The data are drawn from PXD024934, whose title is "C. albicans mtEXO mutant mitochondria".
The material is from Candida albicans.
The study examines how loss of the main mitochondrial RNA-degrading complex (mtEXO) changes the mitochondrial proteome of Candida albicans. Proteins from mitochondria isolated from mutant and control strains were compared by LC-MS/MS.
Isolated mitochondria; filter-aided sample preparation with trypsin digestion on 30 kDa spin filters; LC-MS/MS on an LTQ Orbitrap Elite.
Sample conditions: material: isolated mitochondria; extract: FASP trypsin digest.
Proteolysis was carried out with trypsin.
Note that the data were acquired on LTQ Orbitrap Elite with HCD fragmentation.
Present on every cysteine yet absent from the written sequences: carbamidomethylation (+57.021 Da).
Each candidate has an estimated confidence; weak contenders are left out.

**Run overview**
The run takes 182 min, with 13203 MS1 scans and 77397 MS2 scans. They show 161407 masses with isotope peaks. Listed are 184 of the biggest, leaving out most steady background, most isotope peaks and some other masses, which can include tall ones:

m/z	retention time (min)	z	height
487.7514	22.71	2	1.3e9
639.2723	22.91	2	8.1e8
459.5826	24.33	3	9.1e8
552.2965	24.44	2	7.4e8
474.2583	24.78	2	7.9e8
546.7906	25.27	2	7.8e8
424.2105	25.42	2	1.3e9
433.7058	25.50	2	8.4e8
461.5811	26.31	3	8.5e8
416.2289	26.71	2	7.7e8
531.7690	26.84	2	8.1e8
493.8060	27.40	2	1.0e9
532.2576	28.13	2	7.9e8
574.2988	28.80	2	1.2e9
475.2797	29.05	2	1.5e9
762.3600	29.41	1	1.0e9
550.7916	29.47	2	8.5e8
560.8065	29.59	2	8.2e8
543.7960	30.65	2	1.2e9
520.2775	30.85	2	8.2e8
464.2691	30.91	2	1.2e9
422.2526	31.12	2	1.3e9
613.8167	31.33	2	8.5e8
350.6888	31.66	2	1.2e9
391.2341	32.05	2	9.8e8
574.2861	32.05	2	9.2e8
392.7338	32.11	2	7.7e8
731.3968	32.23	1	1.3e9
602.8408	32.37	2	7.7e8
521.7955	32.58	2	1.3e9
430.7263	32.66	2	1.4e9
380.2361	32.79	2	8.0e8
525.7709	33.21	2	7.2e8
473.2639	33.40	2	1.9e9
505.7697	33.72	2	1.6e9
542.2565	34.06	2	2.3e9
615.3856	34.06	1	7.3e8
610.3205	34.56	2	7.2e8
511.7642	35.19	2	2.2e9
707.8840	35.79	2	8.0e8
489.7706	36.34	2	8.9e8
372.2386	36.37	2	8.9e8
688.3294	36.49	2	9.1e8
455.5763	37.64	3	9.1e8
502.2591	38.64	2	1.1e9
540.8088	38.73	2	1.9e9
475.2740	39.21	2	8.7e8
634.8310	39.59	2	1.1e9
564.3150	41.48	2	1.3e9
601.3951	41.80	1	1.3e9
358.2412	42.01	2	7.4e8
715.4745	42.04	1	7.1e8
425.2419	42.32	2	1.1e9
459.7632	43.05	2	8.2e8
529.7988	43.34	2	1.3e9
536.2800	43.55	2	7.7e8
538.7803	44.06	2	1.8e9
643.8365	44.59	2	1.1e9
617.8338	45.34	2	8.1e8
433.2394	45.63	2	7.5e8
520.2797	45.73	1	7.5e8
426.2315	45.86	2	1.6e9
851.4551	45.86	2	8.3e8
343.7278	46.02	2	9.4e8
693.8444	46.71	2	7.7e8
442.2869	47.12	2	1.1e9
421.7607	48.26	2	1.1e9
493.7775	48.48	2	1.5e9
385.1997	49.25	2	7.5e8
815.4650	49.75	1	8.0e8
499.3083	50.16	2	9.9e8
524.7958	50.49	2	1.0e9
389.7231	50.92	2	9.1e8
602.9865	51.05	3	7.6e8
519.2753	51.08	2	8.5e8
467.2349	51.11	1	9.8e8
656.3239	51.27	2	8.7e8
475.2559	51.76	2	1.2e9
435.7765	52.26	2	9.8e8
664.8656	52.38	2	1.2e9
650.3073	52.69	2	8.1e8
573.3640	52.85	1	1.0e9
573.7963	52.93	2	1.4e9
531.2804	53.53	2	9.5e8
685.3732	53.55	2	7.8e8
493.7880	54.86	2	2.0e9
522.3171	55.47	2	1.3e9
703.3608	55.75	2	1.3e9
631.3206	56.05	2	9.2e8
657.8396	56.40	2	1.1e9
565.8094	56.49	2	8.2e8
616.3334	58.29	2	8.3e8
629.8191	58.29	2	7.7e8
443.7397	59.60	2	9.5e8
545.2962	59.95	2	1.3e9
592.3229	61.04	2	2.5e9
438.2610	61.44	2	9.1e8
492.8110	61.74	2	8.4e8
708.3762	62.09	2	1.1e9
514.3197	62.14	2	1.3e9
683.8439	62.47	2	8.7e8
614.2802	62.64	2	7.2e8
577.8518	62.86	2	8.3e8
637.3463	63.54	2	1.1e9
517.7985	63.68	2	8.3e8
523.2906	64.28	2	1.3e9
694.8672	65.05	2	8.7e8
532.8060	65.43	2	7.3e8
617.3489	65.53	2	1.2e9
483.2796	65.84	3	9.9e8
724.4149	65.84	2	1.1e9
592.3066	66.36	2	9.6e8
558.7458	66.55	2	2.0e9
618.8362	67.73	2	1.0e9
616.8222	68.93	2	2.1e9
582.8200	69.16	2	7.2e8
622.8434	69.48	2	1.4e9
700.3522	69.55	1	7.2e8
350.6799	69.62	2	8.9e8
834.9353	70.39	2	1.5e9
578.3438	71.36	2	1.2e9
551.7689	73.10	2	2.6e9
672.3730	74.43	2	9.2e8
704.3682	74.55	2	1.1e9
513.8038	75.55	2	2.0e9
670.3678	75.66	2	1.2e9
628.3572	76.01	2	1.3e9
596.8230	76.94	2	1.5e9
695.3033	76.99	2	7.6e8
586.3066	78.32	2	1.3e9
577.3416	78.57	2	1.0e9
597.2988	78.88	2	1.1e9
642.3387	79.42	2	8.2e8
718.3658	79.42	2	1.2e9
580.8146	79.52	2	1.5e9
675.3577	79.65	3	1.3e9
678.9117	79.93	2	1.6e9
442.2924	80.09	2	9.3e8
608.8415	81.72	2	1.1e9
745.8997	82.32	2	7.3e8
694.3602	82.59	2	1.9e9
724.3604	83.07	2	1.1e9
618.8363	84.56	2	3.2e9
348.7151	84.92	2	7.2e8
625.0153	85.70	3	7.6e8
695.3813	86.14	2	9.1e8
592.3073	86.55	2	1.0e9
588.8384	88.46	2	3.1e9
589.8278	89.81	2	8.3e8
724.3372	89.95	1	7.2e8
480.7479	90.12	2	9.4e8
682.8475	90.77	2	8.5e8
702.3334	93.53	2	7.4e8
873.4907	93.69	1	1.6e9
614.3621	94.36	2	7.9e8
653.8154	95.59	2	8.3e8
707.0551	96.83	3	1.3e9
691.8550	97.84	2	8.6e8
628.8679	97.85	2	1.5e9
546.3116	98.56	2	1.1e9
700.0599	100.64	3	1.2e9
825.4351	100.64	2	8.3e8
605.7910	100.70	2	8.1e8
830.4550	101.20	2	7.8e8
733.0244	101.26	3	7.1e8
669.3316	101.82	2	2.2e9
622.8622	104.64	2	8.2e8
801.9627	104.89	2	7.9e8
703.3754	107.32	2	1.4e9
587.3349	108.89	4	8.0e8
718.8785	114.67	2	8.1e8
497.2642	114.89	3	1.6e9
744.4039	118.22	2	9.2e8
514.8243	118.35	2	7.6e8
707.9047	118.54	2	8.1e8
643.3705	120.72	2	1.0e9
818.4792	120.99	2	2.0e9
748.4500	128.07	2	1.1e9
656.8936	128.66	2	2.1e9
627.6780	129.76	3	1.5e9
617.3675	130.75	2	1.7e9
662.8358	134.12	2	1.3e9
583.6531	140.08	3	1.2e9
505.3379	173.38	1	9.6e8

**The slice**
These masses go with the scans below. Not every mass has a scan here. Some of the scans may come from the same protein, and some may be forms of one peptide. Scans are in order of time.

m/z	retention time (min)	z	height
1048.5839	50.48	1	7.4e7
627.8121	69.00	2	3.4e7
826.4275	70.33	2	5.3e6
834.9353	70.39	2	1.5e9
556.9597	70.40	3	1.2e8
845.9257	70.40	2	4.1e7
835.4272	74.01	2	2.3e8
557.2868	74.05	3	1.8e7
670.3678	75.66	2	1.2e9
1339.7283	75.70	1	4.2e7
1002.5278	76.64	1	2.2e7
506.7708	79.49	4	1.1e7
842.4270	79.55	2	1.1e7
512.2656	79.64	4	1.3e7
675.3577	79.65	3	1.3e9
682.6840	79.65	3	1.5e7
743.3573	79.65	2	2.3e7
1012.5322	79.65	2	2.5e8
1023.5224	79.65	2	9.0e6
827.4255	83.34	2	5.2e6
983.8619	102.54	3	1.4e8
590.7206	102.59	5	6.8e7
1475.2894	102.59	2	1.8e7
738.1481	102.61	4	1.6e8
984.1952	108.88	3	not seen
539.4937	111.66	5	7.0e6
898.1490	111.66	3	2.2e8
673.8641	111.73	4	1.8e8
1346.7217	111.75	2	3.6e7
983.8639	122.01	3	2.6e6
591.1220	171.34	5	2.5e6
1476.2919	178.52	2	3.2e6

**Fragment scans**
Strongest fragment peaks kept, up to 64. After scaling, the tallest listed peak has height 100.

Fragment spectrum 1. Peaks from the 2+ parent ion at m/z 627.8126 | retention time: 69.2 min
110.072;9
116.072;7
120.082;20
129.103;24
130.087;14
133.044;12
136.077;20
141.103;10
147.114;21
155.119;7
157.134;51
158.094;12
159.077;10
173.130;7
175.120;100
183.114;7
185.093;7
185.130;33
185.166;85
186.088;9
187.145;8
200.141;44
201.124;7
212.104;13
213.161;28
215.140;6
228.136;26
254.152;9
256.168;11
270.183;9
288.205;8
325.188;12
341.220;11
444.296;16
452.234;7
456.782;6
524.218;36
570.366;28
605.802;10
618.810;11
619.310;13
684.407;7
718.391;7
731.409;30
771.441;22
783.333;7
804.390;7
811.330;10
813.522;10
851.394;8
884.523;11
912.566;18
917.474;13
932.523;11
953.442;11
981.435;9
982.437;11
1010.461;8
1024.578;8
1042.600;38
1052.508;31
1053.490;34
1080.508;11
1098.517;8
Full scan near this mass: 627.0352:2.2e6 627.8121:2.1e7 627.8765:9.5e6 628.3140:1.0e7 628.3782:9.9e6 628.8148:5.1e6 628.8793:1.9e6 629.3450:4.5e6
Matched peaks: a2 = 157.134; y1-NH3 = 158.094; y1 = 175.120; b2 = 185.130; b3 = 256.168; internal GLV = 270.183; y4 = 444.296; b5 = 524.218; prec-H2O²⁺ = 618.810; prec-H2O²⁺ isotope = 619.310; y7 = 731.409; a8 = 783.333; b8 = 811.330; y8-NH3 = 851.394; a10 = 953.442; b10 = 981.435; y9-NH3 = 982.437; a11 = 1052.508; b11 = 1080.508
Possible peptides: {"AIAMDGTEGLVR, carrying a sodium ion in place of a proton (+21.982 Da) at an undetermined site": 0.90}
Source protein: ATP synthase subunit beta (ATP2, A0A1D8PKZ9)

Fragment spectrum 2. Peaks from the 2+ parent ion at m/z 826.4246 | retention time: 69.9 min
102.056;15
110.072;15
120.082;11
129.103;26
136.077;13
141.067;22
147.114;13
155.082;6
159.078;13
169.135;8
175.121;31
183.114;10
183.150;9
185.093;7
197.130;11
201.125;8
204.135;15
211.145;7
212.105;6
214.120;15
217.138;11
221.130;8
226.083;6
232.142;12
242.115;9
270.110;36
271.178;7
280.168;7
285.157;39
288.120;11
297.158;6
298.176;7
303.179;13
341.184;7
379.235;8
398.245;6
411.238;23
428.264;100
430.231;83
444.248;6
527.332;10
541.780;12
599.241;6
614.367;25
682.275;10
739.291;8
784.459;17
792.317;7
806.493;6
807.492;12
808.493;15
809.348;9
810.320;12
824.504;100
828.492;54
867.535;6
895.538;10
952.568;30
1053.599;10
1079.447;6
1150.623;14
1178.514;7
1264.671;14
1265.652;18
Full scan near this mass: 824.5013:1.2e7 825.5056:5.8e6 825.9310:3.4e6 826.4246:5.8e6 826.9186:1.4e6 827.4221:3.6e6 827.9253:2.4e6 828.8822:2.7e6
Matched peaks: imm. E = 102.056; b2-H2O = 141.067; b2 = 159.078; internal VP-CO = 169.135; y1 = 175.121; internal IS-H2O = 183.114; internal PI-CO = 183.150; internal VP = 197.130; internal IS = 201.125; internal PI = 211.145; y2 = 232.142; b3-H2O = 270.110; internal PIS-H2O = 280.168; b3 = 288.120; internal PIS = 298.176; y4-NH3 = 411.238; y4 = 428.264; y5 = 527.332; b6 = 599.241; y6 = 614.367; b7-H2O = 682.275; b8-H2O = 739.291; y8-H2O = 806.493; y8-NH3 = 807.492; b9-H2O = 810.320; y8 = 824.504; y9 = 895.538; y10 = 952.568; y11 = 1053.599; y12-H2O = 1150.623; y13 = 1265.652
Possible peptides: {"GTEVN[Ammonia-loss]DTGAPISVPVGR": 0.75}
Source protein: ATP synthase subunit beta (ATP2, A0A1D8PKZ9), if the peptide is right

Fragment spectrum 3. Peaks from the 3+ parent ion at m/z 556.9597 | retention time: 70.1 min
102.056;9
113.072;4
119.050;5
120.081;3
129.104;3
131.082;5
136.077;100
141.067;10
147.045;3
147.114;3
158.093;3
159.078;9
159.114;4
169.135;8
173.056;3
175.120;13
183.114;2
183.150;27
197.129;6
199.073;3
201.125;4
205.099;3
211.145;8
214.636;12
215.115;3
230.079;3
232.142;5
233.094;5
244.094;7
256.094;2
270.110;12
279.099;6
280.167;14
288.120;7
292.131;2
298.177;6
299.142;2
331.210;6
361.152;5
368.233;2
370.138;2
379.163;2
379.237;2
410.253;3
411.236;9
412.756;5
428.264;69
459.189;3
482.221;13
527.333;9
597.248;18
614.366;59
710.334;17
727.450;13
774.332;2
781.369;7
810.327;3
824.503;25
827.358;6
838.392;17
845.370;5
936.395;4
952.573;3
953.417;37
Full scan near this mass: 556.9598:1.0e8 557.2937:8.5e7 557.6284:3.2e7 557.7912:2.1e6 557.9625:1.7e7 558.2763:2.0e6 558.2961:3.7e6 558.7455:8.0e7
Matched peaks: imm. E = 102.056; a2 = 131.082; b2-H2O = 141.067; y1-NH3 = 158.093; b2 = 159.078; internal VP-CO = 169.135; y1 = 175.120; internal IS-H2O = 183.114; internal PI-CO = 183.150; internal VP = 197.129; internal IS = 201.125; internal PI = 211.145; y4²⁺ = 214.636; y2-NH3 = 215.115; internal ND = 230.079; y2 = 232.142; b3-H2O = 270.110; internal PIS-H2O = 280.167; b3 = 288.120; internal PIS = 298.177; y3 = 331.210; y4-H2O = 410.253; y4-NH3 = 411.236; y8²⁺ = 412.756; y4 = 428.264; y5 = 527.333; y6 = 614.366; y7 = 727.450; b8 = 774.332; y8 = 824.503; b9-H2O = 827.358; b9 = 845.370
Possible peptides: {"GTEVNDTGAPISVPVGR": 0.99}
Source protein: ATP synthase subunit beta (ATP2, A0A1D8PKZ9)

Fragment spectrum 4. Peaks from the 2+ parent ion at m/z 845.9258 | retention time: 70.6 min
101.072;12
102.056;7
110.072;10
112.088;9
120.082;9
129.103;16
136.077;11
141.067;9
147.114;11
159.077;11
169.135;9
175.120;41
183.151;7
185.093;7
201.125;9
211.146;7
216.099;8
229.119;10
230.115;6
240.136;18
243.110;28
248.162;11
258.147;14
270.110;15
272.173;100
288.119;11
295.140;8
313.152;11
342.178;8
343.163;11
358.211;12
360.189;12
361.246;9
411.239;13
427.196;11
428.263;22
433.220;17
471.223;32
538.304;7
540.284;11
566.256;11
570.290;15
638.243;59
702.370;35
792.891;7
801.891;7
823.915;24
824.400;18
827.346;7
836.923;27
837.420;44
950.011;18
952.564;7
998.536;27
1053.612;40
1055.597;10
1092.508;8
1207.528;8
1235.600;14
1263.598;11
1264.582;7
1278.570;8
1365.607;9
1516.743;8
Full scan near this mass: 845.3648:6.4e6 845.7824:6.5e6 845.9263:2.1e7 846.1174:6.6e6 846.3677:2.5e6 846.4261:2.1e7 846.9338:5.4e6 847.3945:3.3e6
Matched peaks: imm. E = 102.056; imm. R-NH3 = 112.088; b2-H2O = 141.067; b2 = 159.077; y1 = 175.120; internal TGA = 230.115; b3-H2O = 270.110; b3 = 288.119; internal EVN = 343.163; y4-NH3 = 411.239; y4 = 428.263; b6 = 638.243; y14²⁺ = 702.370; prec-H2O²⁺ = 836.923; prec-NH3²⁺ = 837.420; y10 = 952.564; y11 = 1053.612; a13 = 1235.600; b13 = 1263.598; b16 = 1516.743
Possible peptides: {"GTEVNDTGAPISVPVGR with a sodium ion in place of a proton (+21.982 Da) (unlocalised)": 0.40}
Source protein: ATP synthase subunit beta (ATP2, A0A1D8PKZ9), if the peptide is right

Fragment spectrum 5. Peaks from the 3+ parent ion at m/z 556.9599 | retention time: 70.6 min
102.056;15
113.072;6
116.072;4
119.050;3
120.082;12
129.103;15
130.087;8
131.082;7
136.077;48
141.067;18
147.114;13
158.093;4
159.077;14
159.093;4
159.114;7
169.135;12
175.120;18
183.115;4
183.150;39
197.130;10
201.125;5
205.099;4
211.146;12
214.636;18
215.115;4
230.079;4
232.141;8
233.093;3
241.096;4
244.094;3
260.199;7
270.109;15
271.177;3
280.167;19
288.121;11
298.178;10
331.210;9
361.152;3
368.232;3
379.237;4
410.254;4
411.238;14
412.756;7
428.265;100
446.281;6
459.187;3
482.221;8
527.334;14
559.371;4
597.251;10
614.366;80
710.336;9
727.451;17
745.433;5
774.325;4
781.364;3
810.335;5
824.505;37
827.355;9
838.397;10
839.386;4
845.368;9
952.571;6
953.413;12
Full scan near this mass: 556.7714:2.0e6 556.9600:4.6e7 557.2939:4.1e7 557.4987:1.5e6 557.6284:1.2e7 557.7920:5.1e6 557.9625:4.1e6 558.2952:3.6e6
The same precursor as scan 3. Shared peaks include scan 3's y3, y4, y4²⁺, y5, y6, y7, y8 and y8²⁺.
Matched peaks: imm. E = 102.056; a2 = 131.082; b2-H2O = 141.067; y1-NH3 = 158.093; b2 = 159.077; internal VP-CO = 169.135; y1 = 175.120; internal IS-H2O = 183.115; internal PI-CO = 183.150; internal VP = 197.130; internal IS = 201.125; internal PI = 211.146; y4²⁺ = 214.636; y2-NH3 = 215.115; internal ND = 230.079; y2 = 232.141; b3-H2O = 270.109; internal PIS-H2O = 280.167; b3 = 288.121; internal PIS = 298.178; y3 = 331.210; y4-H2O = 410.254; y4-NH3 = 411.238; y8²⁺ = 412.756; y4 = 428.265; y5 = 527.334; y6 = 614.366; y7 = 727.451; b8 = 774.325; y8 = 824.505; b9-H2O = 827.355; b9 = 845.368; y10 = 952.571
Possible peptides: {"GTEVNDTGAPISVPVGR": 0.99}
Source protein: ATP synthase subunit beta (ATP2, A0A1D8PKZ9)

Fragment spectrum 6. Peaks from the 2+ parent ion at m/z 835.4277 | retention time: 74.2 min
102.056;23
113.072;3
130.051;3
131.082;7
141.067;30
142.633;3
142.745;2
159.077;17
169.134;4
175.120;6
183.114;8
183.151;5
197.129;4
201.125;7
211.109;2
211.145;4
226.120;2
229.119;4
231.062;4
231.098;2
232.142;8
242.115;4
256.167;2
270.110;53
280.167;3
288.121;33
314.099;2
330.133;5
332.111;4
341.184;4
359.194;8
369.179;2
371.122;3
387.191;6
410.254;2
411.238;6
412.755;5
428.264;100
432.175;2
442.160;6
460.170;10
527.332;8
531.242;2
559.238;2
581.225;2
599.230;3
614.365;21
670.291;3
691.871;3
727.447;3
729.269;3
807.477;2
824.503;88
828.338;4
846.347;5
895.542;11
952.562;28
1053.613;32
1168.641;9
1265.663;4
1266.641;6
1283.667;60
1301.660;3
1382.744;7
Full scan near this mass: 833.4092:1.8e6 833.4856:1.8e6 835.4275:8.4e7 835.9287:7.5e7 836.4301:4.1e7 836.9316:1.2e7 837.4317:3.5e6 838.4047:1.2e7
Against scan 5, the neutral mass is about 0.98 Da heavier. Recurring here: that scan's y2, y4, y5, y6, y7, y8, y8²⁺ and y10. Shifted by that mass: that scan's b9 to 846.347.
Matched peaks: imm. E = 102.056; a2 = 131.082; b2-H2O = 141.067; b2 = 159.077; internal VP-CO = 169.134; y1 = 175.120; internal IS-H2O = 183.114; internal PI-CO = 183.151; internal VP = 197.129; internal IS = 201.125; internal EV-H2O = 211.109; internal PI = 211.145; internal GAP = 226.120; internal EV = 229.119; internal N[Deamidated]D = 231.062; internal TE = 231.098; y2 = 232.142; b3-H2O = 270.110; b3 = 288.121; internal N[Deamidated]DT-H2O = 314.099; internal VN[Deamidated]D = 330.133; internal N[Deamidated]DT = 332.111; a4 = 359.194; b4-H2O = 369.179; b4 = 387.191; y4-H2O = 410.254; y4-NH3 = 411.238; y8²⁺ = 412.755; y4 = 428.264; y5 = 527.332; b6-H2O = 599.230; y6 = 614.365; y14²⁺ = 691.871; y7 = 727.447; y8-NH3 = 807.477; y8 = 824.503; b9-H2O = 828.338; b9 = 846.347; y9 = 895.542; y10 = 952.562; y11 = 1053.613; y12 = 1168.641; y13-H2O = 1265.663; y13-NH3 = 1266.641; y13 = 1283.667; y14 = 1382.744
Possible peptides: {"GTEVN[Deamidated]DTGAPISVPVGR": 0.99}
Source protein: ATP synthase subunit beta (ATP2, A0A1D8PKZ9)

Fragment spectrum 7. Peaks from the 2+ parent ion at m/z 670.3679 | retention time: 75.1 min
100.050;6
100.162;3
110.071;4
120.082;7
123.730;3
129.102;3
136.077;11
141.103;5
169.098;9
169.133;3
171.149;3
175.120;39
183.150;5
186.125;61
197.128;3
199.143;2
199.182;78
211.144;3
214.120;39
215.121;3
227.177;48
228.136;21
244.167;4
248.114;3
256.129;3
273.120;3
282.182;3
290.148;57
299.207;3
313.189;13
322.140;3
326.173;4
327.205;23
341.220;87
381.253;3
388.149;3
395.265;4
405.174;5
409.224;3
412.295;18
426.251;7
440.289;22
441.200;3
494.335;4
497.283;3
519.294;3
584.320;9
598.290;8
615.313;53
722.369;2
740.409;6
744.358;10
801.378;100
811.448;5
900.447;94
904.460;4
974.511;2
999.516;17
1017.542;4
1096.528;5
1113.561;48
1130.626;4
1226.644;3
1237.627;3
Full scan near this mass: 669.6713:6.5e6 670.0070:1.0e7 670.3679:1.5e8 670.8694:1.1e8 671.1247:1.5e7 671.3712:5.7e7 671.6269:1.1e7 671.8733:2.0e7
Matched peaks: internal VV-CO = 171.149; y1 = 175.120; internal PI-CO = 183.150; internal NV-CO = 186.125; internal VV = 199.143; a2 = 199.182; internal PI = 211.144; internal NV = 214.120; internal NV isotope = 215.121; b2 = 227.177; internal IN = 228.136; y2-NH3 = 273.120; y2 = 290.148; internal NVV = 313.189; internal PID = 326.173; internal INV = 327.205; b3 = 341.220; y3-NH3 = 388.149; y3 = 405.174; a4 = 412.295; b4 = 440.289; internal PIDD = 441.200; y5-NH3 = 598.290; y5 = 615.313; y6 = 744.358; y7 = 801.378; y8 = 900.447; y9 = 999.516; y10-NH3 = 1096.528; y10 = 1113.561; y11 = 1226.644
Possible peptides: {"IINVVGEPIDDR": 0.99}
Source protein: ATP synthase subunit beta (ATP2, A0A1D8PKZ9)

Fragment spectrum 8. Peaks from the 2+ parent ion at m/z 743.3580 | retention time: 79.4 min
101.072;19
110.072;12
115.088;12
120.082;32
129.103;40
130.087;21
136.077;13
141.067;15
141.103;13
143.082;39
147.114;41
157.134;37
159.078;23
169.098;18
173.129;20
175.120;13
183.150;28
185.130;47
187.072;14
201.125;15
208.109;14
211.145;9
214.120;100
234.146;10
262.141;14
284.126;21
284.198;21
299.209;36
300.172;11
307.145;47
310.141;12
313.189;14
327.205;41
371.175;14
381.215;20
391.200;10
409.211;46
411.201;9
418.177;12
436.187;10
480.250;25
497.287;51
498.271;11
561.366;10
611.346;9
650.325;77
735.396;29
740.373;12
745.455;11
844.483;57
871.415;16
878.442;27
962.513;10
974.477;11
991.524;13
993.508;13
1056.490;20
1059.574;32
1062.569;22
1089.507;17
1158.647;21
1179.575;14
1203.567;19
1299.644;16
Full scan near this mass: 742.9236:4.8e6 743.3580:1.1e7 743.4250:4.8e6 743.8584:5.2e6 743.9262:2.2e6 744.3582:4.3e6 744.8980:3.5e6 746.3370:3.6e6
Matched peaks: y1-H2O = 129.103; y1-NH3 = 130.087; y1 = 147.114; a2 = 159.078; b2 = 187.072; b3 = 284.126; y2 = 307.145; y3-H2O = 418.177; y3 = 436.187; y11²⁺ = 650.325; y8 = 974.477; y9 = 1089.507; b11 = 1179.575; y11 = 1299.644
Possible peptides: {"GEPIDDRGPIECK": 0.99}
Source protein: ATP synthase subunit beta (ATP2, A0A1D8PKZ9)

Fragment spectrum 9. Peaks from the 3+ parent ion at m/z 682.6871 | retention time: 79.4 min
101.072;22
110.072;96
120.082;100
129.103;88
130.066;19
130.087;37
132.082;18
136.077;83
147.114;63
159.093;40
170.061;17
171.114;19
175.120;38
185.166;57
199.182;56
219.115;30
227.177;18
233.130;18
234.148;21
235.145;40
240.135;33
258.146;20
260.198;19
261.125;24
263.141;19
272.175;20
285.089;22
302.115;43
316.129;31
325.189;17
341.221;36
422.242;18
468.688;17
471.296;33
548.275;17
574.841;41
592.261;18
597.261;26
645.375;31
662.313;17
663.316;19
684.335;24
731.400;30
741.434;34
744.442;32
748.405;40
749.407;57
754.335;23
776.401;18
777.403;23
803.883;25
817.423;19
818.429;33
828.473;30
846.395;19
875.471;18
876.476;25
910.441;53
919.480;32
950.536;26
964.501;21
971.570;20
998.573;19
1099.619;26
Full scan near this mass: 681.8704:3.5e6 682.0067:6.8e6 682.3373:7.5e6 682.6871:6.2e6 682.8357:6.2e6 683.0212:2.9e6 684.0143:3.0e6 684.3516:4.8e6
Matched peaks: y1-H2O = 129.103; y1-NH3 = 130.087; y1 = 147.114; a2 = 199.182; b2 = 227.177; b3 = 341.221; y14²⁺ = 803.883; y16²⁺ = 910.441
Possible peptides: {"IINVVGEPIDDRGPIECK, carrying a sodium ion in place of a proton (+21.982 Da) at an undetermined site": 0.40}
Source protein: ATP synthase subunit beta (ATP2, A0A1D8PKZ9), if the peptide is right

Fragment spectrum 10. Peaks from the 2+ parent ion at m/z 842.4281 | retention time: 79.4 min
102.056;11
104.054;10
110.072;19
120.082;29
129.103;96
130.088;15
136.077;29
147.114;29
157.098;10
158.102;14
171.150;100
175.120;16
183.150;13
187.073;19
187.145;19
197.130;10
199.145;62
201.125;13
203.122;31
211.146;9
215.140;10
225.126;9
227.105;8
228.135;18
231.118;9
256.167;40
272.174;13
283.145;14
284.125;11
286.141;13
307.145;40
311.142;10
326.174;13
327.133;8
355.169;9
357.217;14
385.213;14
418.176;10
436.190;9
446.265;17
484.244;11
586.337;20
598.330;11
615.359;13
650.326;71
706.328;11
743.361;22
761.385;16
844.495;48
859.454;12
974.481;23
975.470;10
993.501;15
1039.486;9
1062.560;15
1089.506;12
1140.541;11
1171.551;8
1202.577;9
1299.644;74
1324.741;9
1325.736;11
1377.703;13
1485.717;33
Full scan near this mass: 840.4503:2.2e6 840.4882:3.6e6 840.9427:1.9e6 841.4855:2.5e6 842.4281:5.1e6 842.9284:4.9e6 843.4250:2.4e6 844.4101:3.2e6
Relative to scan 8, the neutral mass is about 198.14 Da heavier. The peaks in common include that scan's y1, y2, y3, y8, y9, y11 and y11²⁺. Moved by the same mass: that scan's b2 to 385.213 (b4 here), b11 to 1377.703 (b13 here).
Matched peaks: imm. E = 102.056; y1-H2O = 129.103; y1-NH3 = 130.088; y1 = 147.114; internal VG = 157.098; a2 = 171.150; internal PI-CO = 183.150; internal GE = 187.073; b2 = 199.145; internal PI = 211.146; internal EP = 227.105; b3 = 256.167; internal GEP = 284.125; internal VGE = 286.141; y2 = 307.145; internal PID = 326.174; a4 = 357.217; b4 = 385.213; y3-H2O = 418.176; y3 = 436.190; y11²⁺ = 650.326; y12-NH3²⁺ = 706.328; y13²⁺ = 743.361; y7 = 859.454; y8 = 974.481; y9 = 1089.506; y10 = 1202.577; y11 = 1299.644; b13 = 1377.703; y13 = 1485.717
Possible peptides: {"VVGEPIDDRGPIECK": 0.99}
Source protein: ATP synthase subunit beta (ATP2, A0A1D8PKZ9)

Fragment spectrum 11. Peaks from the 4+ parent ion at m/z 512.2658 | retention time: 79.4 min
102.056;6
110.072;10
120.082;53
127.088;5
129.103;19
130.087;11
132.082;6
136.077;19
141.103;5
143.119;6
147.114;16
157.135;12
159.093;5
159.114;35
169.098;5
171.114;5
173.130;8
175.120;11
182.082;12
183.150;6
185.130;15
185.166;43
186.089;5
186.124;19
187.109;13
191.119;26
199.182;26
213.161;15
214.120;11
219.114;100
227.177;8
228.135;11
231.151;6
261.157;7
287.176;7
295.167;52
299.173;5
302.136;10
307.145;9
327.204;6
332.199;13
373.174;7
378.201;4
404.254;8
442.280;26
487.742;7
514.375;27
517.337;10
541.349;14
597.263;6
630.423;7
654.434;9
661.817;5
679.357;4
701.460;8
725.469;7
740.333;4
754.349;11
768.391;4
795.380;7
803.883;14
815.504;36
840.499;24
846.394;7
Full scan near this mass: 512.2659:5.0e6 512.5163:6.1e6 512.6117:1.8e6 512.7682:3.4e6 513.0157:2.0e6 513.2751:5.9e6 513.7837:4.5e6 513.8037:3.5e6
Matched peaks: imm. E = 102.056; y1-H2O = 129.103; y1-NH3 = 130.087; y1 = 147.114; a2 = 199.182; b2 = 227.177; y2 = 307.145; y8²⁺ = 487.742; y13²⁺ = 754.349; y14²⁺ = 803.883
Possible peptides: {"IINVVGEPIDDRGPIECK with a sodium ion in place of a proton (+21.982 Da); the site is not settled": 0.40}
Source protein: ATP synthase subunit beta (ATP2, A0A1D8PKZ9), if the peptide is right

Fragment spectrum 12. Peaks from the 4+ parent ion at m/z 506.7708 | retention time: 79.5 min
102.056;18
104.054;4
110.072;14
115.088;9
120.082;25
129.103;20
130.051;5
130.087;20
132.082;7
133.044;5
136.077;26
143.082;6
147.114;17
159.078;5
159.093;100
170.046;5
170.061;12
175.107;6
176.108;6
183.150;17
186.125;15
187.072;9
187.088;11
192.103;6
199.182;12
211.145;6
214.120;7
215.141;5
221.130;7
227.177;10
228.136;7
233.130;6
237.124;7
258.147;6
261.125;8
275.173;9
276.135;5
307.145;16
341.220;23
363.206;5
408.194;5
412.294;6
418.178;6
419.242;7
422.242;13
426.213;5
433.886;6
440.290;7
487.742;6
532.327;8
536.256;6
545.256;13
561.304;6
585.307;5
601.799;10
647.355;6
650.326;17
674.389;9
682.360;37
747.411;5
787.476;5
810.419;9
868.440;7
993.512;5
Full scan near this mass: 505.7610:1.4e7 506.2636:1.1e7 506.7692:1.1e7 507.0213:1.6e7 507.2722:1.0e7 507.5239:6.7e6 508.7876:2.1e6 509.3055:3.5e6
Against scan 10, this peptide measures about 340.21 Da heavier. Recurring here: that scan's y1, y2 and y11²⁺.
Matched peaks: imm. E = 102.056; y1-H2O = 129.103; y1-NH3 = 130.087; imm. C(cam) = 133.044; y1 = 147.114; a2 = 199.182; b2 = 227.177; y2 = 307.145; b3 = 341.220; a4 = 412.294; y3-H2O = 418.178; internal DRGP = 426.213; y11³⁺ = 433.886; b4 = 440.290; y8²⁺ = 487.742; y9-H2O²⁺ = 536.256; y9²⁺ = 545.256; y10²⁺ = 601.799; y11²⁺ = 650.326
Possible peptides: {"IINVVGEPIDDRGPIECK": 0.99}
Source protein: ATP synthase subunit beta (ATP2, A0A1D8PKZ9)

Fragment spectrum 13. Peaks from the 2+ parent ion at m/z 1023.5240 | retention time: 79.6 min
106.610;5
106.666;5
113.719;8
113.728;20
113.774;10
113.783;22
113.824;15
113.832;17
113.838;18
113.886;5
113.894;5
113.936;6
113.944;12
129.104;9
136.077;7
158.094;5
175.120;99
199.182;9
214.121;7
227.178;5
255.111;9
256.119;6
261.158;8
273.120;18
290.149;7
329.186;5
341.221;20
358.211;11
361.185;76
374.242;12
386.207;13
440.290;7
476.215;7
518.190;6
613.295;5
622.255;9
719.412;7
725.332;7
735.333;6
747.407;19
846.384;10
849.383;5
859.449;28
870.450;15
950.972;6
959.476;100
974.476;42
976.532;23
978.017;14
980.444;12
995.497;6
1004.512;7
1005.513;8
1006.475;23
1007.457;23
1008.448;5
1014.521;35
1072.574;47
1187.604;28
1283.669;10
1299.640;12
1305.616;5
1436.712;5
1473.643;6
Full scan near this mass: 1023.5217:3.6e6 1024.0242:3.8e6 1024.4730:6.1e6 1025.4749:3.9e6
Matched peaks: y1-H2O = 129.104; a2 = 199.182; b2 = 227.178; b3 = 341.221; b4 = 440.290; a7 = 719.412; b7 = 747.407; y7 = 859.449; b16²⁺ = 870.450; y8 = 974.476; prec-H2O²⁺ = 1014.521; b10 = 1072.574; b11 = 1187.604; y11 = 1299.640
Possible peptides: {"IINVVGEPIDDRGPIECK with a sodium ion in place of a proton (+21.982 Da) (unlocalised)": 0.40}
Source protein: ATP synthase subunit beta (ATP2, A0A1D8PKZ9), if the peptide is right

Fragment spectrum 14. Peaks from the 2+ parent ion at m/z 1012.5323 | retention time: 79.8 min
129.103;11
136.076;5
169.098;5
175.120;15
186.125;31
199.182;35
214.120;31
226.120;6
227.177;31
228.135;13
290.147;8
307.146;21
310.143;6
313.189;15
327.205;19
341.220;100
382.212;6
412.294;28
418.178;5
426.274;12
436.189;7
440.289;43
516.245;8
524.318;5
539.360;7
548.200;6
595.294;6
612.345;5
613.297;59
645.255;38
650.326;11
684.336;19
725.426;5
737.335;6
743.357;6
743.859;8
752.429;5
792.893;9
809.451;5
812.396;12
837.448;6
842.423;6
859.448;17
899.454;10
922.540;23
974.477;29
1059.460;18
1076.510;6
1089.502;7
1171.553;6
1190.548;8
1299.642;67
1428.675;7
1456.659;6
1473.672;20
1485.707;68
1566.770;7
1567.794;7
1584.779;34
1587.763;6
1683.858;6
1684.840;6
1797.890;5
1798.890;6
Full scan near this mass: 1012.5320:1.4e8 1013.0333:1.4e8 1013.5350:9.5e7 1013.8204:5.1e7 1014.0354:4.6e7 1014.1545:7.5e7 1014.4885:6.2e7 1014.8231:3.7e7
The same neutral mass as scan 12, in a different charge state and at about the same time. Recurring here: scan 12's b2, b3, b4, y2 and y11²⁺.
Matched peaks: y1-H2O = 129.103; internal NV-CO = 186.125; a2 = 199.182; internal NV = 214.120; b2 = 227.177; internal IN = 228.135; y2 = 307.146; internal NVV = 313.189; internal INV = 327.205; b3 = 341.220; a4 = 412.294; y3-H2O = 418.178; internal INVV = 426.274; y3 = 436.189; b4 = 440.289; b5 = 539.360; y11²⁺ = 650.326; b7 = 725.426; y13²⁺ = 743.357; y13²⁺ isotope = 743.859; y14²⁺ = 792.893; y15²⁺ = 842.423; y7 = 859.448; y16²⁺ = 899.454; y8 = 974.477; y9 = 1089.502; y11 = 1299.642; y12 = 1428.675; y13 = 1485.707; y14-H2O = 1566.770; y14 = 1584.779; y15 = 1683.858; y16 = 1797.890; y16 isotope = 1798.890
Possible peptides: {"IINVVGEPIDDRGPIECK": 0.99}
Source protein: ATP synthase subunit beta (ATP2, A0A1D8PKZ9)

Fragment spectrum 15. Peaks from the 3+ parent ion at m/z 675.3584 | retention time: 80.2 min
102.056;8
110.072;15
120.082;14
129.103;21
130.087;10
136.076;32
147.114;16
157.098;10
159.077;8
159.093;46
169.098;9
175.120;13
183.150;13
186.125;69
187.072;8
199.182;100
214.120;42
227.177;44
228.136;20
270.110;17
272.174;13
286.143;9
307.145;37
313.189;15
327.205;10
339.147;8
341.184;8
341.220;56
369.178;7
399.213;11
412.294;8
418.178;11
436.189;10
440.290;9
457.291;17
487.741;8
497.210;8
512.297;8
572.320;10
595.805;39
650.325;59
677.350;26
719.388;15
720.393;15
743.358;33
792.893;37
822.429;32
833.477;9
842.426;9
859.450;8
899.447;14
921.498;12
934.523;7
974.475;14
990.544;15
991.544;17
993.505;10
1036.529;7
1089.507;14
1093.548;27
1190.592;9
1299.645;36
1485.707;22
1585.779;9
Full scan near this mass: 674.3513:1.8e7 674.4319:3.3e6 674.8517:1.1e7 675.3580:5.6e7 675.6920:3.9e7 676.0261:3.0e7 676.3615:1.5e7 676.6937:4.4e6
Same neutral mass as scan 12, in a different charge state. Shared peaks include scan 12's b2, b3, b4, y1, y2, y8²⁺ and y11²⁺.
Matched peaks: imm. E = 102.056; y1-H2O = 129.103; y1-NH3 = 130.087; y1 = 147.114; internal VG = 157.098; internal GE-CO = 159.077; internal NV-CO = 186.125; internal GE = 187.072; a2 = 199.182; internal NV = 214.120; b2 = 227.177; internal IN = 228.136; internal VGE = 286.143; y2 = 307.145; internal NVV = 313.189; internal INV = 327.205; b3 = 341.220; a4 = 412.294; y3-H2O = 418.178; y3 = 436.189; b4 = 440.290; y8²⁺ = 487.741; y11²⁺ = 650.325; y13²⁺ = 743.358; y14²⁺ = 792.893; y15²⁺ = 842.426; y7 = 859.450; y16²⁺ = 899.447; y8 = 974.475; y9 = 1089.507; y11 = 1299.645; y13 = 1485.707
Possible peptides: {"IINVVGEPIDDRGPIECK": 0.99}
Source protein: ATP synthase subunit beta (ATP2, A0A1D8PKZ9)

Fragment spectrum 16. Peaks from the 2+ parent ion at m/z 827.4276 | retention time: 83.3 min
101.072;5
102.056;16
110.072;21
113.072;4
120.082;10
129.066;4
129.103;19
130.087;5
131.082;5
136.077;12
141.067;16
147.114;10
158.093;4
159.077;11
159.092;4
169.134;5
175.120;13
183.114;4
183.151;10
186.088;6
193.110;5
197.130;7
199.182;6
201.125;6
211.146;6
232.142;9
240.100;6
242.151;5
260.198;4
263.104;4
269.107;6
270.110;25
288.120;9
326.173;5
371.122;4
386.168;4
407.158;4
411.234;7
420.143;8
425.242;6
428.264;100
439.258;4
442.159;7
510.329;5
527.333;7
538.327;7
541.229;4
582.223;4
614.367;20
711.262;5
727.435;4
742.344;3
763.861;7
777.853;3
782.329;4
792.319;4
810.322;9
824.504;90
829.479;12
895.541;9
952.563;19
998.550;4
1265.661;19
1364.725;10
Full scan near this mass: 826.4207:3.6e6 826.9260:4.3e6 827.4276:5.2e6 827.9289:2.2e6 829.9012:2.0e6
Compared with scan 3, the neutral mass is about 15.02 Da lighter. Shared peaks include that scan's y1, y2, y4, y5, y6 and y8.
Matched peaks: internal GA-CO = 101.072; imm. E = 102.056; internal GA = 129.066; internal TG-CO = 131.082; internal TG-H2O = 141.067; y1-NH3 = 158.093; internal TG = 159.077; internal VP-CO = 169.134; y1 = 175.120; internal IS-H2O = 183.114; internal PI-CO = 183.151; internal VP = 197.130; internal IS = 201.125; internal PI = 211.146; y2 = 232.142; y4-NH3 = 411.234; y4 = 428.264; y5 = 527.333; y6 = 614.367; y8 = 824.504; y9 = 895.541; y10 = 952.563; y13-NH3 = 1265.661; y14-NH3 = 1364.725
Possible peptides: {"[Acetyl]-TEVNDTGAPISVPVGR": 0.99}
Source protein: ATP synthase subunit beta (ATP2, A0A1D8PKZ9)

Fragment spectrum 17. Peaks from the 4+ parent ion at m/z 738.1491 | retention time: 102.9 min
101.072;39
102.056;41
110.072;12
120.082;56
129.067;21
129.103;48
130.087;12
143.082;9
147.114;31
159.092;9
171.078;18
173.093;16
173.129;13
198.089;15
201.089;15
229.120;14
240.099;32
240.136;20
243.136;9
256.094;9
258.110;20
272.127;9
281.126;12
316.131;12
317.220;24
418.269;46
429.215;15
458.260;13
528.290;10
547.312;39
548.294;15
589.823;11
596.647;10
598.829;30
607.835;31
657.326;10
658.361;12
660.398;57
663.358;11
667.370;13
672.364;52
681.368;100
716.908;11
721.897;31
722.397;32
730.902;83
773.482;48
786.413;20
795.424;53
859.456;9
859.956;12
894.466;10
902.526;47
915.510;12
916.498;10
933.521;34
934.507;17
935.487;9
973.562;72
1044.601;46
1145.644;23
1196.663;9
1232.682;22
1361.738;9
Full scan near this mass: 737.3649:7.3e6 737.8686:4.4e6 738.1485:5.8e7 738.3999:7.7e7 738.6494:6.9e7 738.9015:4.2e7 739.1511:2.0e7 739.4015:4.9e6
Matched peaks: imm. Q = 101.072; a1 = 102.056; imm. H = 110.072; imm. F = 120.082; y1-H2O = 129.103; y1-NH3 = 130.087; internal AA = 143.082; y1 = 147.114; internal TA = 173.093; internal AE = 201.089; internal VE = 229.120; internal EQ-H2O = 240.099; b2-H2O = 240.136; internal EI = 243.136; internal EQ = 258.110; internal AAE = 272.127; y3 = 317.220; y4 = 418.269; internal PPSF = 429.215; b8-H2O²⁺ = 458.260; y5 = 547.312; b11-H2O²⁺ = 598.829; b11²⁺ = 607.835; internal PPSFVE = 657.326; y6 = 660.398; b12-H2O²⁺ = 672.364; b12²⁺ = 681.368; b13-H2O²⁺ = 721.897; b13-NH3²⁺ = 722.397; b13²⁺ = 730.902; y7 = 773.482; b14-H2O²⁺ = 786.413; b14²⁺ = 795.424; b15²⁺ = 859.456; y16-NH3²⁺ = 859.956; b16-NH3²⁺ = 894.466; y8 = 902.526; b8-H2O = 915.510; b8-NH3 = 916.498; b8 = 933.521; y9 = 973.562; y10 = 1044.601; y11 = 1145.644; y12 = 1232.682; b12 = 1361.738
Possible peptides: {"EKKPIHAEPPSFVEQSTAAEILETGIK": 0.99}
Source protein: ATP synthase subunit beta (ATP2, A0A1D8PKZ9)

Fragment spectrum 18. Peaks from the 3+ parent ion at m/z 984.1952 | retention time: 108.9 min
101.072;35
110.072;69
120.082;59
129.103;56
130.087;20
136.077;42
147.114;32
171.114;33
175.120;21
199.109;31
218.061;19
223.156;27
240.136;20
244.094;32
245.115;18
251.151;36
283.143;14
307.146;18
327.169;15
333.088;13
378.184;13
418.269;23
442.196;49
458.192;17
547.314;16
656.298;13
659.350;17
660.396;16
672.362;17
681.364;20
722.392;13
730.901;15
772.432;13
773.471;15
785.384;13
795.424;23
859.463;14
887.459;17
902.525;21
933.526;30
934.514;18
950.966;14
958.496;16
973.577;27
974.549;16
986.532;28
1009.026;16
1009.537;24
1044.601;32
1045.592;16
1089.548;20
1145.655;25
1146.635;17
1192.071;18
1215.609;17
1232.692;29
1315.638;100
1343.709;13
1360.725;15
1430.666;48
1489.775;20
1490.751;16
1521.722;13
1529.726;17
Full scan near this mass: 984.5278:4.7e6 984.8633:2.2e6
Matched peaks: imm. Q = 101.072; imm. H = 110.072; imm. F = 120.082; y1-H2O = 129.103; y1-NH3 = 130.087; y1 = 147.114; b2-H2O = 240.136; y4 = 418.269; y5 = 547.314; y6 = 660.396; b12-H2O²⁺ = 672.362; b12²⁺ = 681.364; b13-NH3²⁺ = 722.392; b13²⁺ = 730.901; y7 = 773.471; b14²⁺ = 795.424; b15²⁺ = 859.463; y8 = 902.525; b8 = 933.526; y9 = 973.577; y19²⁺ = 1009.026; y10 = 1044.601; y11 = 1145.655; y12 = 1232.692; b12-H2O = 1343.709; y13 = 1360.725; y14 = 1489.775
Possible peptides: {"EKKPIHAEPPSFVEQSTAAEILETGIK selected as M+1": 0.90}
Source protein: ATP synthase subunit beta (ATP2, A0A1D8PKZ9)

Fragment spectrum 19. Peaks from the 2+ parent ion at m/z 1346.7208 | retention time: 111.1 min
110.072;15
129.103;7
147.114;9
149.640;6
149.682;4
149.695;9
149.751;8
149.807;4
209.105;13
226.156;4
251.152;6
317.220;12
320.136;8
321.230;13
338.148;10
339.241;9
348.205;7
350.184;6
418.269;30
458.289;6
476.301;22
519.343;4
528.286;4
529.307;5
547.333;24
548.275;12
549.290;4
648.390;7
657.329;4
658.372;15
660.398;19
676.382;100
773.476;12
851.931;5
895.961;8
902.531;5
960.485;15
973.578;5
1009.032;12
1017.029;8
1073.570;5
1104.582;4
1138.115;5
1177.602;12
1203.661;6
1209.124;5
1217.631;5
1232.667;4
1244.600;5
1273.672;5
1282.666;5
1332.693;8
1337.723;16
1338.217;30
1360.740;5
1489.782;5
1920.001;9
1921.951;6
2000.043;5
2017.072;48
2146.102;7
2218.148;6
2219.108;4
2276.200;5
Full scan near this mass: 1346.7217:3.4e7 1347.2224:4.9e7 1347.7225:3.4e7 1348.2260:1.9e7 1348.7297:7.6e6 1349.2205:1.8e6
Relative to scan 17, this peptide measures about 257.14 Da lighter. The peaks in common include that scan's y1, y3, y4, y6, y7, y8 and y12. Moved by the same mass: that scan's b8 to 676.382 (b6 here), b12 to 1104.582 (b10 here).
Matched peaks: imm. H = 110.072; y1-H2O = 129.103; y1 = 147.114; internal HA = 209.105; b2 = 226.156; internal IH = 251.152; y3 = 317.220; internal HAE-H2O = 320.136; b3-H2O = 321.230; internal HAE = 338.148; b3 = 339.241; internal PIH = 348.205; y4 = 418.269; b4-H2O = 458.289; b4 = 476.301; a5 = 519.343; internal PPSFV = 528.286; y5-H2O = 529.307; b5 = 547.333; a6 = 648.390; internal PPSFVE = 657.329; b6-H2O = 658.372; y6 = 660.398; b6 = 676.382; y7 = 773.476; b16-NH3²⁺ = 851.931; b17²⁺ = 895.961; y8 = 902.531; b18²⁺ = 960.485; y19²⁺ = 1009.032; b19²⁺ = 1017.029; b20²⁺ = 1073.570; b10 = 1104.582; y22²⁺ = 1177.602; b11 = 1203.661; y12 = 1232.667; b24²⁺ = 1273.672; y24²⁺ = 1282.666; b12 = 1332.693; prec-H2O²⁺ = 1337.723; prec-NH3²⁺ = 1338.217; y13 = 1360.740; y14 = 1489.782; y18 = 1920.001; y19-NH3 = 2000.043; y19 = 2017.072
Possible peptides: {"KPIHAEPPSFVEQSTAAEILETGIK": 0.99}
Source protein: ATP synthase subunit beta (ATP2, A0A1D8PKZ9)

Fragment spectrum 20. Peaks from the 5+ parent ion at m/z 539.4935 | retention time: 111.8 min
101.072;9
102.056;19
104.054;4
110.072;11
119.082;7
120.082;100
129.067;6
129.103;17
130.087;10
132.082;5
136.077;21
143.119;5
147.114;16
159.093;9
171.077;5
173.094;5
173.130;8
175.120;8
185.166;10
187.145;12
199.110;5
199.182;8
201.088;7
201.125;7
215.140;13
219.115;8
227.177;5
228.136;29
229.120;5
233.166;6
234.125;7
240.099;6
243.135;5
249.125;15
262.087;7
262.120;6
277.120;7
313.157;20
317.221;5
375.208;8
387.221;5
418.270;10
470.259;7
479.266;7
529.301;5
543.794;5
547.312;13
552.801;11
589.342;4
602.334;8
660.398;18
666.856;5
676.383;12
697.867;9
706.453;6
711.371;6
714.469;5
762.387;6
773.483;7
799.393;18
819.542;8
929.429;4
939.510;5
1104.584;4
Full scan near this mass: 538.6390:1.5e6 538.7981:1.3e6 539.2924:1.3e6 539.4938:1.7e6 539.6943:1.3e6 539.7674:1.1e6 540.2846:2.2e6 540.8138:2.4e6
Matched peaks: imm. Q = 101.072; imm. E = 102.056; imm. H = 110.072; imm. F = 120.082; y1-H2O = 129.103; y1-NH3 = 130.087; y1 = 147.114; internal TA = 173.094; internal IL-CO = 199.182; internal AE = 201.088; y4-NH3²⁺ = 201.125; internal EI-CO = 215.140; internal IL = 227.177; internal VE = 229.120; internal EI = 243.135; y3 = 317.221; b7²⁺ = 387.221; y4 = 418.270; b9-H2O²⁺ = 470.259; b9²⁺ = 479.266; y5-H2O = 529.301; b10-H2O²⁺ = 543.794; y5 = 547.312; b10²⁺ = 552.801; b11²⁺ = 602.334; y6 = 660.398; b12²⁺ = 666.856; b6 = 676.383; y7 = 773.483; b9-H2O = 939.510; b10 = 1104.584
Possible peptides: {"KPIHAEPPSFVEQSTAAEILETGIK selected as M+1": 0.98}
Source protein: ATP synthase subunit beta (ATP2, A0A1D8PKZ9)

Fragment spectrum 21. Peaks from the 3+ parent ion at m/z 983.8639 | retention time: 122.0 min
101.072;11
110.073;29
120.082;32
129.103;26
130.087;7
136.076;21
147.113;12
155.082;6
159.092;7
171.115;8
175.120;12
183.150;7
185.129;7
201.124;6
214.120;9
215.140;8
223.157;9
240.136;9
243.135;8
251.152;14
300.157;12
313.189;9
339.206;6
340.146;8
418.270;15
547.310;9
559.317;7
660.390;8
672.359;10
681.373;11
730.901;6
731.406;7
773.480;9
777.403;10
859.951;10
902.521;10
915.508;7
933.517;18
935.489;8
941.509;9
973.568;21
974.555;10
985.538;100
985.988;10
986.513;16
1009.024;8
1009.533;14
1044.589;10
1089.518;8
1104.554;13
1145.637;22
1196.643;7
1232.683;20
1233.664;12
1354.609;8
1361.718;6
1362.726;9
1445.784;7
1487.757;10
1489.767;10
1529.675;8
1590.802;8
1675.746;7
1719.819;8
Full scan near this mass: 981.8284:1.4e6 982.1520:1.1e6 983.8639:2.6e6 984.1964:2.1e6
Same neutral mass as scan 17, at another charge, but 19 min later. Shared peaks include scan 17's y5, y6, y7, y8, y9, y10, y11 and y12.
Matched peaks: imm. Q = 101.072; imm. H = 110.073; imm. F = 120.082; y1-H2O = 129.103; y1-NH3 = 130.087; y1 = 147.113; y4-NH3²⁺ = 201.124; b2-H2O = 240.136; y4 = 418.270; y5 = 547.310; y6 = 660.390; b12-H2O²⁺ = 672.359; b12²⁺ = 681.373; b13²⁺ = 730.901; b13²⁺ isotope = 731.406; y7 = 773.480; y16-NH3²⁺ = 859.951; y8 = 902.521; b8-H2O = 915.508; b8 = 933.517; y9 = 973.568; y19²⁺ = 1009.024; y19²⁺ isotope = 1009.533; y10 = 1044.589; y11 = 1145.637; b11-H2O = 1196.643; y12 = 1232.683; b12 = 1361.718; b12 isotope = 1362.726; y14 = 1489.767
Possible peptides: {"EKKPIHAEPPSFVEQSTAAEILETGIK": 0.99}
Source protein: ATP synthase subunit beta (ATP2, A0A1D8PKZ9)

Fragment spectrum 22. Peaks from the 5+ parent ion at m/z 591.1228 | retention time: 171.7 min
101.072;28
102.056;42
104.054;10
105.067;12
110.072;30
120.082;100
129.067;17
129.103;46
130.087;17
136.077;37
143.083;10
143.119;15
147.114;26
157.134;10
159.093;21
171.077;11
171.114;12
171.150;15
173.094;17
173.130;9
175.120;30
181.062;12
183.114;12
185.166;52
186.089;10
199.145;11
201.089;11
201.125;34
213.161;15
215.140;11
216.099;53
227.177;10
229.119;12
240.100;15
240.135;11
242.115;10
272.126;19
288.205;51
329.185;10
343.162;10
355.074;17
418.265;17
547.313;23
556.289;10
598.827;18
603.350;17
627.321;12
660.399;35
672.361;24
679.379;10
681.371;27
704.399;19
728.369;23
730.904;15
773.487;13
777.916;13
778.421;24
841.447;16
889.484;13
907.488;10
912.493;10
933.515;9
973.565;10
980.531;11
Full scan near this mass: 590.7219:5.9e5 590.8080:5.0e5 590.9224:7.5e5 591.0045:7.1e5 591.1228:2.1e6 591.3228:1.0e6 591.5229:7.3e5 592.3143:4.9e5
Matched peaks: imm. Q = 101.072; a1 = 102.056; imm. H = 110.072; imm. F = 120.082; y1-H2O = 129.103; y1-NH3 = 130.087; y1 = 147.114; y4-NH3²⁺ = 201.125; b2-H2O = 240.135; internal AAE = 272.126; y4 = 418.265; y5 = 547.313; b11-H2O²⁺ = 598.827; y6 = 660.399; b12-H2O²⁺ = 672.361; b12²⁺ = 681.371; b13²⁺ = 730.904; y7 = 773.487; b8 = 933.515; y9 = 973.565
Possible peptides: {"EKKPIHAEPPSFVEQSTAAEILETGIK selected as M+2": 0.90}
Source protein: ATP synthase subunit beta (ATP2, A0A1D8PKZ9)

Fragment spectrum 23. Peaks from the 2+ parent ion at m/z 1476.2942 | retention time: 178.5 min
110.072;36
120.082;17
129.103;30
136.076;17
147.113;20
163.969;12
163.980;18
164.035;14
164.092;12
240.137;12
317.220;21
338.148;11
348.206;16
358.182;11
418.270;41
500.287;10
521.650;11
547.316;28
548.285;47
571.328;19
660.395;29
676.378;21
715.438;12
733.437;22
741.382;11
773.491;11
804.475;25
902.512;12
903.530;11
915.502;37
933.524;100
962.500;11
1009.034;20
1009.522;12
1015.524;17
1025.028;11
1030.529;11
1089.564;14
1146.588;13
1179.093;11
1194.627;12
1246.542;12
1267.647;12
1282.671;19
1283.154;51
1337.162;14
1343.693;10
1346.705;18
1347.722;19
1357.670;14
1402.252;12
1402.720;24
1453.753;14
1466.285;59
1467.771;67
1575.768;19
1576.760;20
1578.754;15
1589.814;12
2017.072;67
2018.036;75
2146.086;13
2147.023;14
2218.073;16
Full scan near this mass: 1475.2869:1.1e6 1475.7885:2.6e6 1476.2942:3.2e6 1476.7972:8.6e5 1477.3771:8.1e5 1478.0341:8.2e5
Matched peaks: imm. H = 110.072; imm. F = 120.082; y1-H2O = 129.103; y1 = 147.113; b2-H2O = 240.137; y3 = 317.220; internal HAE = 338.148; internal PIH = 348.206; y4 = 418.270; y5 = 547.316; internal PIHAE = 548.285; y6 = 660.395; b6-H2O = 715.438; b6 = 733.437; y7 = 773.491; b7 = 804.475; y8 = 902.512; b8-H2O = 915.502; b8 = 933.524; y19²⁺ = 1009.034; b19-H2O²⁺ = 1015.524; y24²⁺ = 1282.671; b25-NH3²⁺ = 1337.162; b12-H2O = 1343.693; y25²⁺ = 1346.705; b26²⁺ = 1402.252; prec-H2O²⁺ = 1466.285; b14 = 1589.814; y19 = 2017.072; y20 = 2146.086
Possible peptides: {"EKKPIHAEPPSFVEQSTAAEILETGIK selected as M+2": 0.95}
Source protein: ATP synthase subunit beta (ATP2, A0A1D8PKZ9)

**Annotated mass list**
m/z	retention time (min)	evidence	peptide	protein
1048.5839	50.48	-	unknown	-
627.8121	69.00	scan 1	AIAMDGTEGLVR with a sodium ion in place of a proton (+21.982 Da) (unlocalised)	ATP2
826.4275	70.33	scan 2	GTEVN[Ammonia-loss]DTGAPISVPVGR (uncertain)	ATP2, if the peptide is right
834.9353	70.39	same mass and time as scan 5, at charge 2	GTEVNDTGAPISVPVGR	ATP2
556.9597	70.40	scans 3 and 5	GTEVNDTGAPISVPVGR	ATP2
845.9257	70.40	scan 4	GTEVNDTGAPISVPVGR + a sodium ion in place of a proton (+21.982 Da) (site open) (only a guess)	ATP2, if the peptide is right
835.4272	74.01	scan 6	GTEVN[Deamidated]DTGAPISVPVGR	ATP2
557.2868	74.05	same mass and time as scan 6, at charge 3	GTEVN[Deamidated]DTGAPISVPVGR	ATP2
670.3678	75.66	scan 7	IINVVGEPIDDR	ATP2
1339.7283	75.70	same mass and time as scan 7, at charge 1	IINVVGEPIDDR	ATP2
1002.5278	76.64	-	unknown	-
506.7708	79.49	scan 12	IINVVGEPIDDRGPIECK	ATP2
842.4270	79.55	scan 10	VVGEPIDDRGPIECK	ATP2
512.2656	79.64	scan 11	IINVVGEPIDDRGPIECK, carrying a sodium ion in place of a proton (+21.982 Da) at an undetermined site (only a guess)	ATP2, if the peptide is right
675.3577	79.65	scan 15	IINVVGEPIDDRGPIECK	ATP2
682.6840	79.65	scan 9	IINVVGEPIDDRGPIECK + a sodium ion in place of a proton (+21.982 Da) (site open) (only a guess)	ATP2, if the peptide is right
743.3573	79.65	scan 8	GEPIDDRGPIECK	ATP2
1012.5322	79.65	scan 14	IINVVGEPIDDRGPIECK	ATP2
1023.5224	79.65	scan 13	IINVVGEPIDDRGPIECK with a sodium ion in place of a proton (+21.982 Da); the site is not settled (only a guess)	ATP2, if the peptide is right
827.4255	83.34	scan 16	[Acetyl]-TEVNDTGAPISVPVGR	ATP2
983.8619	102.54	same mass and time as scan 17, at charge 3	EKKPIHAEPPSFVEQSTAAEILETGIK	ATP2
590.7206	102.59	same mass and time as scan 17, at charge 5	EKKPIHAEPPSFVEQSTAAEILETGIK	ATP2
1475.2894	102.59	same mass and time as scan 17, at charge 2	EKKPIHAEPPSFVEQSTAAEILETGIK	ATP2
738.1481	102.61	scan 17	EKKPIHAEPPSFVEQSTAAEILETGIK	ATP2
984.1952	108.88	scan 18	EKKPIHAEPPSFVEQSTAAEILETGIK selected as M+1	ATP2
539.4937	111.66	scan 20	KPIHAEPPSFVEQSTAAEILETGIK selected as M+1	ATP2
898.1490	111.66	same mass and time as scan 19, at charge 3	KPIHAEPPSFVEQSTAAEILETGIK	ATP2
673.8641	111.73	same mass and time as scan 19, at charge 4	KPIHAEPPSFVEQSTAAEILETGIK	ATP2
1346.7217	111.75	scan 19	KPIHAEPPSFVEQSTAAEILETGIK	ATP2
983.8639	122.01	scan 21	EKKPIHAEPPSFVEQSTAAEILETGIK	ATP2
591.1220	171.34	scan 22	EKKPIHAEPPSFVEQSTAAEILETGIK selected as M+2	ATP2
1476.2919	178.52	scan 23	EKKPIHAEPPSFVEQSTAAEILETGIK selected as M+2	ATP2

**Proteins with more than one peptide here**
- Scans 1, 3, 5, 6, 7, 8, 10, 12, 14, 15, 16, 17, 18, 19, 20, 21, 22 and 23: 9 peptides of ATP synthase subunit beta (ATP2, A0A1D8PKZ9). These scans cover residues 87-115 and 121-165 of its 504 residues. Scans 2, 4, 9, 11 and 13 may belong here too.